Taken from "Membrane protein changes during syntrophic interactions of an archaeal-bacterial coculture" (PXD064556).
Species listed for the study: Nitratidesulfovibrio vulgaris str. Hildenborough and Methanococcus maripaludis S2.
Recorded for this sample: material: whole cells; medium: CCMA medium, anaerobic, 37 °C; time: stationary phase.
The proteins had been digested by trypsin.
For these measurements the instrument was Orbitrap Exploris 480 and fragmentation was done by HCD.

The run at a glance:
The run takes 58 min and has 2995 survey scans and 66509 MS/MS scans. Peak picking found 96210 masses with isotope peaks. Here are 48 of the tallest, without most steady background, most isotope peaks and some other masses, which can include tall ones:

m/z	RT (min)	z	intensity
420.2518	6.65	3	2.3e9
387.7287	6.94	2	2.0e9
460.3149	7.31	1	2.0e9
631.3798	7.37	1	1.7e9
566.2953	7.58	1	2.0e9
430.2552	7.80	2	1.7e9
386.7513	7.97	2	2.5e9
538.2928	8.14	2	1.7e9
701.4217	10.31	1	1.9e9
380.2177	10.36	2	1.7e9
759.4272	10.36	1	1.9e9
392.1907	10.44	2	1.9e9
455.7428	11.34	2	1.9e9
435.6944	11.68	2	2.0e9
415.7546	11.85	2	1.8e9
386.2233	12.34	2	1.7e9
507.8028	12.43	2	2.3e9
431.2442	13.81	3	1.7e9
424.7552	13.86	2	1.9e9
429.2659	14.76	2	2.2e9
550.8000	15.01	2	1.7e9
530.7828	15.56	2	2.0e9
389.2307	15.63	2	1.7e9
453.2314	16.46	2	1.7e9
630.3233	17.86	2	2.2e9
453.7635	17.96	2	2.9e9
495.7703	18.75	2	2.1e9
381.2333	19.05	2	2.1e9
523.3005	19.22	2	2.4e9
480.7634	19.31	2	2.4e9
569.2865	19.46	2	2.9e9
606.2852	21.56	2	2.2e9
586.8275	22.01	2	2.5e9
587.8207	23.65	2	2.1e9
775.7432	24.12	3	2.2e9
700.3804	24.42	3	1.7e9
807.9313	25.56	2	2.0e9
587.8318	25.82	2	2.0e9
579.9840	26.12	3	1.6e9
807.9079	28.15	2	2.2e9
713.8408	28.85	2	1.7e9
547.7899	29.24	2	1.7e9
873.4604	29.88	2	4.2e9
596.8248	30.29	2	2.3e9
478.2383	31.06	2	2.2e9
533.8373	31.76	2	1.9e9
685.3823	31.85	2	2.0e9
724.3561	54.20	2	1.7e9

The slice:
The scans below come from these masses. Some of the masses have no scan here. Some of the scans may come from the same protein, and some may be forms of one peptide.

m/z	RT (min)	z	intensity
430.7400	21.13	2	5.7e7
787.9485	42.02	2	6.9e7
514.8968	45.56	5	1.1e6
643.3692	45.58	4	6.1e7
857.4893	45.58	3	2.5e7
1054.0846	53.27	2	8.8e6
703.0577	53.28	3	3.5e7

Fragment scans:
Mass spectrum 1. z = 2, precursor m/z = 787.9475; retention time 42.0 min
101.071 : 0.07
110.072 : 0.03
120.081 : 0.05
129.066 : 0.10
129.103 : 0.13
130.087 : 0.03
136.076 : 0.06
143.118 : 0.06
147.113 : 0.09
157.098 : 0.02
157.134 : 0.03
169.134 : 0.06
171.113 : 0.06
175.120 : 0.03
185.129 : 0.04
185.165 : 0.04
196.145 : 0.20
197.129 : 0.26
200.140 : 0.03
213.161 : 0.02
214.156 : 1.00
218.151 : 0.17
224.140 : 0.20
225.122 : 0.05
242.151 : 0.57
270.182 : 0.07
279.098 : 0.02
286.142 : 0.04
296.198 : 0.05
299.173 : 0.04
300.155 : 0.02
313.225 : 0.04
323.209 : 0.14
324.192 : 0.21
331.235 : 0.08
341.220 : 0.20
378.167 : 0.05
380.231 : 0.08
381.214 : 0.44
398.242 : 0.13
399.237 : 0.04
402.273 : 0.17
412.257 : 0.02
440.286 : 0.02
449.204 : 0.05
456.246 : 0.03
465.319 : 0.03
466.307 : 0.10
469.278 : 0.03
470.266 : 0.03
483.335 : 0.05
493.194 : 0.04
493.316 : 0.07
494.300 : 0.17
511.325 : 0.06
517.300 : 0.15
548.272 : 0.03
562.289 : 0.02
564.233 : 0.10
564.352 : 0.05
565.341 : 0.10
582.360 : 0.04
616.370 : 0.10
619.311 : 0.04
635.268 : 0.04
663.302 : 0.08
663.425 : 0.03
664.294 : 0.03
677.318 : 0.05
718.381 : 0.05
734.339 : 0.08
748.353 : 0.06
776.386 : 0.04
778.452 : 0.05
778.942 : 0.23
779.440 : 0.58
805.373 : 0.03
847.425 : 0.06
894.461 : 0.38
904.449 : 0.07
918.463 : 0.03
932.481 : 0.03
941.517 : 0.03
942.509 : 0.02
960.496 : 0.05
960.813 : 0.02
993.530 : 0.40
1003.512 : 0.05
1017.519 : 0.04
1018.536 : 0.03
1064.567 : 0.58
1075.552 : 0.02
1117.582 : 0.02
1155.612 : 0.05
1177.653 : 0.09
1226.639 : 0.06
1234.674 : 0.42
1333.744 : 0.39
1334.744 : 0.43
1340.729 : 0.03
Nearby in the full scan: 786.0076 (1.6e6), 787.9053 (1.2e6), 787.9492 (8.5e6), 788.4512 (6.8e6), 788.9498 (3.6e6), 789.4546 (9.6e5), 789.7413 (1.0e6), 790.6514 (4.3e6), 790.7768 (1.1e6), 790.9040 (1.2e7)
Potential peptides:
1. QIVGLAVDYVDAIAK (confidence 0.99)
Peak assignments: a1 (101.071); y1-H2O (129.103); y1-NH3 (130.087); immonium Y (136.076); int(GL-CO) (143.118); y1 (147.113); int(VG) (157.098); int(LA-CO) (157.134); int(GL) (171.113); int(LA) (185.129); int(IV-CO) (185.165); y2-H2O (200.140); int(IV) (213.161); a2 (214.156); y2 (218.151); b2-H2O (224.140); b2-NH3 (225.122); b2 (242.151); int(IVG) (270.182); int(DY) (279.098); int(AVD) (286.142); int(DAI) (300.155); a3 (313.225); b3-H2O (323.209); b3-NH3 (324.192); y3 (331.235); b3 (341.220); int(VDY) (378.167); b4-H2O (380.231); b4-NH3 (381.214); b4 (398.242); y4 (402.273); int(AVDY) (449.204); int(DYVD) (493.194); b5-H2O (493.316); b5-NH3 (494.300); b5 (511.325); y5 (517.300); b6-H2O (564.352); b6-NH3 (565.341); b6 (582.360); y6 (616.370); b7-H2O (663.425); b8-H2O (778.452); p-H2O^2 (778.942); y7 (779.440); y8 (894.461); b9-H2O (941.517); y9 (993.530); y10 (1064.567); b11-H2O (1155.612); y11 (1177.653); b12-H2O (1226.639); y12 (1234.674); y13 (1333.744); y13 isotope (1334.744)

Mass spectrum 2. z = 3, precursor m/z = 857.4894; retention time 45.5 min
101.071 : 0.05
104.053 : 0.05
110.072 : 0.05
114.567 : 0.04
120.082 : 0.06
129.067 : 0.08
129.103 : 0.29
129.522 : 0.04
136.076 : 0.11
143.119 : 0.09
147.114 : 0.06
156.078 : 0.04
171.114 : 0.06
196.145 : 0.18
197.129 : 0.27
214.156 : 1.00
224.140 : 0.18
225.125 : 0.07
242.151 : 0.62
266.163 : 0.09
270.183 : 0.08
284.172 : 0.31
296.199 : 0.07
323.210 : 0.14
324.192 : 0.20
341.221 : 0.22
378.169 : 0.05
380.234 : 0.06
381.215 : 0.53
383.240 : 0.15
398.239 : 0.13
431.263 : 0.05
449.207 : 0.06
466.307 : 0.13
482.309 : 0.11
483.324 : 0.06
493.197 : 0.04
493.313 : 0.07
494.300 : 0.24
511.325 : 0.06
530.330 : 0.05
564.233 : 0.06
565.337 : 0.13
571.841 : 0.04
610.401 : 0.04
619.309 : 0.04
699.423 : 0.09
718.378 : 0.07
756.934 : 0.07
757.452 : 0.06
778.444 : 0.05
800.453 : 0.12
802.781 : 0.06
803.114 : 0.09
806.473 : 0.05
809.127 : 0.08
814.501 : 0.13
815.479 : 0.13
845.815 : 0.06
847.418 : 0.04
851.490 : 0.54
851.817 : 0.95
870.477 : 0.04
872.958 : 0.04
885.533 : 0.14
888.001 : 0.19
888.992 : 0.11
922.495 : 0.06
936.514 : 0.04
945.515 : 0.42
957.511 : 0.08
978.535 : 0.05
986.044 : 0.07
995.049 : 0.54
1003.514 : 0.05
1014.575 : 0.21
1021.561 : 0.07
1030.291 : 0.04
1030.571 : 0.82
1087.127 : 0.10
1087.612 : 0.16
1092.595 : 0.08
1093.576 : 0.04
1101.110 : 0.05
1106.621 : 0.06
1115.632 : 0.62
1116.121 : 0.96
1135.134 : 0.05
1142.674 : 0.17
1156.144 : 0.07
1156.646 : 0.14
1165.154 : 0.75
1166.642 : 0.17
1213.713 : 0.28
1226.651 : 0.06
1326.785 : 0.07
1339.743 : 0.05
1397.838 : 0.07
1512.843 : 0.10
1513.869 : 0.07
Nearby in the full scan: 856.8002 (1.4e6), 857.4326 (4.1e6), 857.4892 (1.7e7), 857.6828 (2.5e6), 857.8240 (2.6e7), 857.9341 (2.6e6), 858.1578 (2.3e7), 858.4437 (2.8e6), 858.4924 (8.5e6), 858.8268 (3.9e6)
Relative to scan 1, the neutral mass is about 995.57 Da heavier. Recurring here: scan 1's b2, b3, b4, b5 and y1. Moved by the same mass: scan 1's y2 to 1213.713 (y11 here), y3 to 1326.785 (y12 here), y4 to 1397.838 (y13 here), y5 to 1512.843 (y14 here).
Potential peptides:
1. QIVGLAVDYVDAIAKEAGFKVVHK (confidence 0.99)
Peak assignments: a1 (101.071); immonium H (110.072); immonium F (120.082); int(AG) (129.067); y1-H2O (129.103); immonium Y (136.076); int(GL-CO) (143.119); y1 (147.114); int(GL) (171.114); a2 (214.156); b2-H2O (224.140); b2-NH3 (225.125); b2 (242.151); y2-H2O (266.163); int(IVG) (270.183); y2 (284.172); b3-H2O (323.210); b3-NH3 (324.192); b3 (341.221); int(VDY) (378.169); b4-H2O (380.234); b4-NH3 (381.215); y3 (383.240); b4 (398.239); int(AVDY) (449.207); y4 (482.309); int(DYVD) (493.197); b5-H2O (493.313); b5-NH3 (494.300); b5 (511.325); b6-NH3 (565.337); y10^2 (571.841); y5 (610.401); y13^2 (699.423); y14^2 (756.934); b8-H2O (778.444); y15^2 (806.473); y7 (814.501); p-H2O^3 (851.490); p-NH3^3 (851.817); b17-NH3^2 (870.477); y8 (885.533); y16^2 (888.001); y17-H2O^2 (936.514); y17^2 (945.515); y18-H2O^2 (986.044); y18^2 (995.049); y9 (1014.575); y19-H2O^2 (1021.561); y19^2 (1030.571); y20^2 (1087.127); y21-H2O^2 (1106.621); y21^2 (1115.632); b22-H2O^2 (1135.134); y10 (1142.674); y22-H2O^2 (1156.144); y22-NH3^2 (1156.646); y22^2 (1165.154); y11 (1213.713); b12-H2O (1226.651); y12 (1326.785); b13-H2O (1339.743); y13 (1397.838); y14 (1512.843)

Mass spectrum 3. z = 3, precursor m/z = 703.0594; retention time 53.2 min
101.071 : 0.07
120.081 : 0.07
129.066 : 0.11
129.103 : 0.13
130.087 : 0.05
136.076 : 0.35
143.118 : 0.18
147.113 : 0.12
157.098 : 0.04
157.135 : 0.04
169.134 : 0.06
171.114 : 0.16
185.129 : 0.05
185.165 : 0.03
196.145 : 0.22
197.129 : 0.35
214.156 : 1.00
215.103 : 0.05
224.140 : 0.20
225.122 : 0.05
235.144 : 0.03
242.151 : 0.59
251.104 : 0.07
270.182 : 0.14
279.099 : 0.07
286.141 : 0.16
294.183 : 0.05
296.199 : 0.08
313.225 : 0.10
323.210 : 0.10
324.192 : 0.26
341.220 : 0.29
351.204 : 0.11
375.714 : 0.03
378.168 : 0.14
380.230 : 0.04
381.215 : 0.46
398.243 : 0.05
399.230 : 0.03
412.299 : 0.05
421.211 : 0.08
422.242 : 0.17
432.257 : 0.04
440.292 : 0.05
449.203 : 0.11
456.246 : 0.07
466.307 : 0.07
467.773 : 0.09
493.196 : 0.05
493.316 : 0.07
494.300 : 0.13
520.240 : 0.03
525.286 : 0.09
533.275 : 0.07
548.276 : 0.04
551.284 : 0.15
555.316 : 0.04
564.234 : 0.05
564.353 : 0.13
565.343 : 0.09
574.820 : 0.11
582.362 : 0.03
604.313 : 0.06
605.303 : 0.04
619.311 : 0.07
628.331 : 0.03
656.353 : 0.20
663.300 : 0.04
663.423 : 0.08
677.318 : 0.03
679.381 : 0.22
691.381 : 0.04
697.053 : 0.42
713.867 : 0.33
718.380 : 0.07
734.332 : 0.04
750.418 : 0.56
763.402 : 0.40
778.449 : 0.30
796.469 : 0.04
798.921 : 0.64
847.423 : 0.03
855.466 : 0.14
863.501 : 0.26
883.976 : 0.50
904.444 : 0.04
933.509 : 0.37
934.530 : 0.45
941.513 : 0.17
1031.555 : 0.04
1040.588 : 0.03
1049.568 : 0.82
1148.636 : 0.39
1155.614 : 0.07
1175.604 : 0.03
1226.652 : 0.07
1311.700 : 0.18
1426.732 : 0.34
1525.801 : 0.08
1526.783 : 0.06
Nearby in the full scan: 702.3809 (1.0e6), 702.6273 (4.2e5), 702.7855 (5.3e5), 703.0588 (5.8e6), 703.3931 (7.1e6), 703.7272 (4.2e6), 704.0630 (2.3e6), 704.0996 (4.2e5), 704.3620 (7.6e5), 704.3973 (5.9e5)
Compared with scan 2, this peptide measures about 463.29 Da lighter. Recurring here: scan 2's b2, b3, b4 and y1. Moved by the same mass: that scan's y7 to 351.204 (y3 here), y8 to 422.242 (y4 here), y9 to 551.284 (y5 here), y10 to 679.381 (y6 here), y11 to 750.418 (y7 here).
Potential peptides:
1. QIVGLAVDYVDAIAKEAGFK (confidence 0.99)
Peak assignments: a1 (101.071); immonium F (120.081); int(AG) (129.066); y1-H2O (129.103); y1-NH3 (130.087); immonium Y (136.076); int(GL-CO) (143.118); y1 (147.113); int(VG) (157.098); int(LA-CO) (157.135); int(GL) (171.114); int(LA) (185.129); a2 (214.156); int(VD) (215.103); b2-H2O (224.140); b2-NH3 (225.122); b2 (242.151); int(DY-CO) (251.104); int(IVG) (270.182); int(DY) (279.099); int(AVD) (286.141); y2 (294.183); a3 (313.225); b3-H2O (323.210); b3-NH3 (324.192); b3 (341.220); y3 (351.204); y7^2 (375.714); int(VDY) (378.168); b4-H2O (380.230); b4-NH3 (381.215); b4 (398.243); y4 (422.242); y8^2 (432.257); int(AVDY) (449.203); y9^2 (467.773); int(DYVD) (493.196); b5-H2O (493.316); b5-NH3 (494.300); y10^2 (525.286); y5-H2O (533.275); y5 (551.284); b6-H2O (564.353); b6-NH3 (565.343); y11^2 (574.820); b6 (582.362); y12^2 (656.353); b7-H2O (663.423); y6 (679.381); p-H2O^3 (697.053); y13^2 (713.867); y7 (750.418); y14^2 (763.402); b8-H2O (778.449); y15^2 (798.921); y16^2 (855.466); y8 (863.501); y17^2 (883.976); y18^2 (933.509); b9-H2O (941.513); y10-H2O (1031.555); b10-H2O (1040.588); y10 (1049.568); y11 (1148.636); b11-H2O (1155.614); b12-H2O (1226.652); y12 (1311.700); y13 (1426.732); y14 (1525.801)

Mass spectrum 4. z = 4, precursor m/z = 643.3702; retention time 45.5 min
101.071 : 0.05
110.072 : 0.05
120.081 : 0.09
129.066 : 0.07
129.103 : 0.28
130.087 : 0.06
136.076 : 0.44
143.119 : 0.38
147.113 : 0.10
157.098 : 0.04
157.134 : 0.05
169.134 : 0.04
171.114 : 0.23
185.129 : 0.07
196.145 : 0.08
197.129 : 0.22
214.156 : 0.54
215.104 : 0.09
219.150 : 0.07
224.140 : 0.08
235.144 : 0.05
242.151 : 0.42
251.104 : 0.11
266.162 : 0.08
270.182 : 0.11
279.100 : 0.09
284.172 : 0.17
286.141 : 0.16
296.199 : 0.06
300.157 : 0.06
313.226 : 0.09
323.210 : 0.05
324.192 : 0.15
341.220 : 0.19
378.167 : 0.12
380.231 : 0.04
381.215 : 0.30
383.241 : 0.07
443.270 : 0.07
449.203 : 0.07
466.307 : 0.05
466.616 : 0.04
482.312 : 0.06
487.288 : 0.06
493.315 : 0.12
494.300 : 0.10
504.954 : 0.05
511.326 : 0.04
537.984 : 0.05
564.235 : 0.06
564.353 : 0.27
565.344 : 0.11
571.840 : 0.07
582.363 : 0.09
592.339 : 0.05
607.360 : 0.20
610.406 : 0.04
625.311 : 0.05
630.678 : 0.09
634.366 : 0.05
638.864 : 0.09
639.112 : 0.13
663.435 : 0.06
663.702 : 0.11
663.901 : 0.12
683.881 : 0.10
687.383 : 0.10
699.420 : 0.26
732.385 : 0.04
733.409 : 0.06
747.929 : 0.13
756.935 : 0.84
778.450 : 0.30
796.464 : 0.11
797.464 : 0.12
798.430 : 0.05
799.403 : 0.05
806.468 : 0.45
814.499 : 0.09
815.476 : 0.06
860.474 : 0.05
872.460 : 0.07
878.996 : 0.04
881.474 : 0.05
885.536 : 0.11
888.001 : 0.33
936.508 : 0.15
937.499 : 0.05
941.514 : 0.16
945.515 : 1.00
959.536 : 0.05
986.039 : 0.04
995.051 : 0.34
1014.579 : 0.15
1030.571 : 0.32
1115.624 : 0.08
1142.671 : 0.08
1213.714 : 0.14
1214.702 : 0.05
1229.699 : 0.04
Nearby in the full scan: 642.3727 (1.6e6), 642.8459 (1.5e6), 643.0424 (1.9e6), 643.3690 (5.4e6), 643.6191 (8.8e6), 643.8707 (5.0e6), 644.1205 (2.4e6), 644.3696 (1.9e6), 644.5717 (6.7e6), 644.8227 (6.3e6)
The same neutral mass as scan 2, in a different charge state and at about the same time. Shared peaks include that scan's y13^2, y14^2, y15^2, y16^2, y17^2, y18^2, y19^2 and y21^2.
Potential peptides:
1. QIVGLAVDYVDAIAKEAGFKVVHK (confidence 0.99)
Peak assignments: a1 (101.071); immonium H (110.072); immonium F (120.081); int(AG) (129.066); y1-H2O (129.103); y1-NH3 (130.087); immonium Y (136.076); int(GL-CO) (143.119); y1 (147.113); int(VG) (157.098); int(LA-CO) (157.134); int(GL) (171.114); int(LA) (185.129); a2 (214.156); int(VD) (215.104); b2-H2O (224.140); b2 (242.151); int(DY-CO) (251.104); y2-H2O (266.162); int(IVG) (270.182); int(DY) (279.100); y2 (284.172); int(AVD) (286.141); int(DAI) (300.157); a3 (313.226); b3-H2O (323.210); b3-NH3 (324.192); b3 (341.220); int(VDY) (378.167); b4-H2O (380.231); b4-NH3 (381.215); y3 (383.241); y8^2 (443.270); int(AVDY) (449.203); y13^3 (466.616); y4 (482.312); b5-H2O (493.315); b5-NH3 (494.300); y14^3 (504.954); b5 (511.326); y15^3 (537.984); b6-H2O (564.353); b6-NH3 (565.344); y10^2 (571.840); b6 (582.363); y16^3 (592.339); y11^2 (607.360); y5 (610.406); y17^3 (630.678); p-H2O^4 (638.864); p-NH3^4 (639.112); y18^3 (663.702); y12^2 (663.901); y19^3 (687.383); y13^2 (699.420); y14-H2O^2 (747.929); y14^2 (756.935); b8-H2O (778.450); b8 (796.464); y7-NH3 (797.464); y15^2 (806.468); y7 (814.499); y16-H2O^2 (878.996); y8 (885.536); y16^2 (888.001); y17-H2O^2 (936.508); b9-H2O (941.514); y17^2 (945.515); y18-H2O^2 (986.039); y18^2 (995.051); y9 (1014.579); y19^2 (1030.571); y21^2 (1115.624); y10 (1142.671); y11 (1213.714)

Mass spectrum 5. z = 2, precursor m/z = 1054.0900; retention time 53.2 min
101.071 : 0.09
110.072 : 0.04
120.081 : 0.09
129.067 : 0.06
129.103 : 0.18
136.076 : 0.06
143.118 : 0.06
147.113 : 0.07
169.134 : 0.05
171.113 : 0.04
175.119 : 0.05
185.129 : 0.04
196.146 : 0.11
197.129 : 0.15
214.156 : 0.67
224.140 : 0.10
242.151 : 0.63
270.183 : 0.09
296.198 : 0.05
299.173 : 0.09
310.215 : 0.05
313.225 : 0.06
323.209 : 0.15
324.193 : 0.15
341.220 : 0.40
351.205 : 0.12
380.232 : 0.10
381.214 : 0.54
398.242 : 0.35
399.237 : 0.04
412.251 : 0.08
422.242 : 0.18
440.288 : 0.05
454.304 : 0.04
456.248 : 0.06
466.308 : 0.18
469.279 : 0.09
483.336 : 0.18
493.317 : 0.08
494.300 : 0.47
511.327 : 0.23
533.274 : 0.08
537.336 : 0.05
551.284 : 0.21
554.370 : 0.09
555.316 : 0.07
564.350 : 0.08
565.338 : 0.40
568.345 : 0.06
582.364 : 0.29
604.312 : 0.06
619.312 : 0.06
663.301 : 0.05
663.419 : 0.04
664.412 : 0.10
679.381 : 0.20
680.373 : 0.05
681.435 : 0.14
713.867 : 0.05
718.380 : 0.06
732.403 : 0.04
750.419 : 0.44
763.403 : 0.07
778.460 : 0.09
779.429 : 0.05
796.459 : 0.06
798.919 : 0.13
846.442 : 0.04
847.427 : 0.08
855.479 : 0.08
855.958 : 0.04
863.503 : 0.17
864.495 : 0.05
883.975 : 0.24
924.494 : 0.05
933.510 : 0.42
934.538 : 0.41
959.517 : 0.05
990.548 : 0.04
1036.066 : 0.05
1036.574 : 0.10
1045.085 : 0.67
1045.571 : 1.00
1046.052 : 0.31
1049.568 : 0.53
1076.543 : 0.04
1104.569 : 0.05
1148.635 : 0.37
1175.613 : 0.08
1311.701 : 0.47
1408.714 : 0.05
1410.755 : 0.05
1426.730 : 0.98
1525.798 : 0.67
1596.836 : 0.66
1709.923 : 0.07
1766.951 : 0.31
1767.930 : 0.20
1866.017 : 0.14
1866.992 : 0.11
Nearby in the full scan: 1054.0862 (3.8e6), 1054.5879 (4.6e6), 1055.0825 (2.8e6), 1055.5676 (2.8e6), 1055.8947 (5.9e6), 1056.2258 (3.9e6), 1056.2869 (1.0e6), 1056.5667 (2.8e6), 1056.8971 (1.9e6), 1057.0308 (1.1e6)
Same neutral mass as scan 3, in a different charge state and at about the same time. The peaks in common include that scan's y12, y13, y13^2, y14, y14^2, y15^2, y17^2 and y18^2.
Potential peptides:
1. QIVGLAVDYVDAIAKEAGFK (confidence 0.90)
Peak assignments: a1 (101.071); immonium F (120.081); int(AG) (129.067); y1-H2O (129.103); immonium Y (136.076); int(GL-CO) (143.118); y1 (147.113); int(GL) (171.113); int(LA) (185.129); a2 (214.156); b2-H2O (224.140); b2 (242.151); int(IVG) (270.183); a3 (313.225); b3-H2O (323.209); b3-NH3 (324.193); b3 (341.220); y3 (351.205); b4-H2O (380.232); b4-NH3 (381.214); b4 (398.242); y4 (422.242); b5-H2O (493.317); b5-NH3 (494.300); b5 (511.327); y5-H2O (533.274); y5 (551.284); a6 (554.370); b6-H2O (564.350); b6-NH3 (565.338); b6 (582.364); b7-H2O (663.419); b7-NH3 (664.412); y6 (679.381); b7 (681.435); y13^2 (713.867); y7-H2O (732.403); y7 (750.419); y14^2 (763.403); b8-NH3 (779.429); b8 (796.459); y15^2 (798.919); y8 (863.503); y17^2 (883.975); y18^2 (933.510); y9 (934.538); b9 (959.517); p-H2O^2 (1045.085); p-NH3^2 (1045.571); y10 (1049.568); y11 (1148.635); y12 (1311.701); y13-H2O (1408.714); y13 (1426.730); y14 (1525.798); y15 (1596.836); y16 (1709.923); y17 (1766.951); y18 (1866.017)

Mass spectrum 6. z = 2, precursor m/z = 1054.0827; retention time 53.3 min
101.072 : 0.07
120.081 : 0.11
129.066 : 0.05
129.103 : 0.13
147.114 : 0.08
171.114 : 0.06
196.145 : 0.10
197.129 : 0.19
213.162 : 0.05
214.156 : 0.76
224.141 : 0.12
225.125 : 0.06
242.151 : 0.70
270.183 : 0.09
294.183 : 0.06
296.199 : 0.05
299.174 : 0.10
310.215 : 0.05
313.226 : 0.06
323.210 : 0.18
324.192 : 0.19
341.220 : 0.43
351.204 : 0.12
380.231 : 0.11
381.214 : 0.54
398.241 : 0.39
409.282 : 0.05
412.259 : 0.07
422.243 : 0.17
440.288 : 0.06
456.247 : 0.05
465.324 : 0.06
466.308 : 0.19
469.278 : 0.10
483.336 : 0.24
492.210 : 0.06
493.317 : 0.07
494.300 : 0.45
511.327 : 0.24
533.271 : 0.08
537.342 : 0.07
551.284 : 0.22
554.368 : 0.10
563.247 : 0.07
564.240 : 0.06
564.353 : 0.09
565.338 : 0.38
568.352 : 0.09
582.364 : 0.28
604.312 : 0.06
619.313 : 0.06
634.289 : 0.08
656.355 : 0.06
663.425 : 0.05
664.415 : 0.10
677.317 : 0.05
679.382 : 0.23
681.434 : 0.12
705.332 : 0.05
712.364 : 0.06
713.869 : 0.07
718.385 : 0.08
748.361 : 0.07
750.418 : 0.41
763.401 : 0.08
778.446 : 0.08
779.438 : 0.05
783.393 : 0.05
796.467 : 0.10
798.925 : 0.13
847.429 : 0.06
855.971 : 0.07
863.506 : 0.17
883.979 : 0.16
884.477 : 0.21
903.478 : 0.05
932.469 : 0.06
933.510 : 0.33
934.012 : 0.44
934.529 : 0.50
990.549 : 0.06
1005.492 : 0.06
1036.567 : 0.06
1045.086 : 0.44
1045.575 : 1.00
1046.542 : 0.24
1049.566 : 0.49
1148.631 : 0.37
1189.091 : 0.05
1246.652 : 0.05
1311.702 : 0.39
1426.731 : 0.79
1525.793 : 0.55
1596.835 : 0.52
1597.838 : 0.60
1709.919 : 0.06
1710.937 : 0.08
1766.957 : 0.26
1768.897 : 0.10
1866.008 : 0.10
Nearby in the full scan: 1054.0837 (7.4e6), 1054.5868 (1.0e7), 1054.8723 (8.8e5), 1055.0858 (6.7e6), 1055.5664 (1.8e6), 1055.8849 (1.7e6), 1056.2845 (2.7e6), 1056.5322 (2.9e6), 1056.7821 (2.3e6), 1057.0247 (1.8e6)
The same neutral mass as scan 3, in a different charge state and at about the same time. Recurring here: scan 3's y12^2, y13, y13^2, y14, y14^2, y15^2, y17^2 and y18^2.
Potential peptides:
1. QIVGLAVDYVDAIAKEAGFK (confidence 0.99)
Peak assignments: a1 (101.072); immonium F (120.081); int(AG) (129.066); y1-H2O (129.103); y1 (147.114); int(GL) (171.114); int(IV) (213.162); a2 (214.156); b2-H2O (224.141); b2-NH3 (225.125); b2 (242.151); int(IVG) (270.183); y2 (294.183); a3 (313.226); b3-H2O (323.210); b3-NH3 (324.192); b3 (341.220); y3 (351.204); b4-H2O (380.231); b4-NH3 (381.214); b4 (398.241); y4 (422.243); b5-H2O (493.317); b5-NH3 (494.300); b5 (511.327); y5-H2O (533.271); y5 (551.284); a6 (554.368); b6-H2O (564.353); b6-NH3 (565.338); b6 (582.364); y12^2 (656.355); b7-H2O (663.425); y6 (679.382); b7 (681.434); y13^2 (713.869); y7 (750.418); y14^2 (763.401); b8-H2O (778.446); b8-NH3 (779.438); b8 (796.467); y15^2 (798.925); y8 (863.506); y17^2 (883.979); y17^2 isotope (884.477); y18^2 (933.510); y18^2 isotope (934.012); p-NH3^2 (1045.575); y10 (1049.566); y11 (1148.631); y12 (1311.702); y13 (1426.731); y14 (1525.793); y15 (1596.835); y15 isotope (1597.838); y16 (1709.919); y16 isotope (1710.937); y17 (1766.957); y18 (1866.008)

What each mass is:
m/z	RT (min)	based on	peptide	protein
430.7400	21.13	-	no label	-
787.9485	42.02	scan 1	QIVGLAVDYVDAIAK	Amino acid ABC transporter, periplasmic amino acid-binding protein (Q72CP5)
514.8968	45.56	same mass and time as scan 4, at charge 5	QIVGLAVDYVDAIAKEAGFKVVHK	Amino acid ABC transporter, periplasmic amino acid-binding protein (Q72CP5)
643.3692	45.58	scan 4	QIVGLAVDYVDAIAKEAGFKVVHK	Amino acid ABC transporter, periplasmic amino acid-binding protein (Q72CP5)
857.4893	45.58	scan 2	QIVGLAVDYVDAIAKEAGFKVVHK	Amino acid ABC transporter, periplasmic amino acid-binding protein (Q72CP5)
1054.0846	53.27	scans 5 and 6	QIVGLAVDYVDAIAKEAGFK	Amino acid ABC transporter, periplasmic amino acid-binding protein (Q72CP5)
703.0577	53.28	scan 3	QIVGLAVDYVDAIAKEAGFK	Amino acid ABC transporter, periplasmic amino acid-binding protein (Q72CP5)

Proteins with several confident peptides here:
- Scans 1, 2, 3, 4, 5 and 6: 3 peptides of Amino acid ABC transporter, periplasmic amino acid-binding protein (DVU_1238, Q72CP5, Nitratidesulfovibrio vulgaris). These scans cover residues 44-67 of its 246 residues.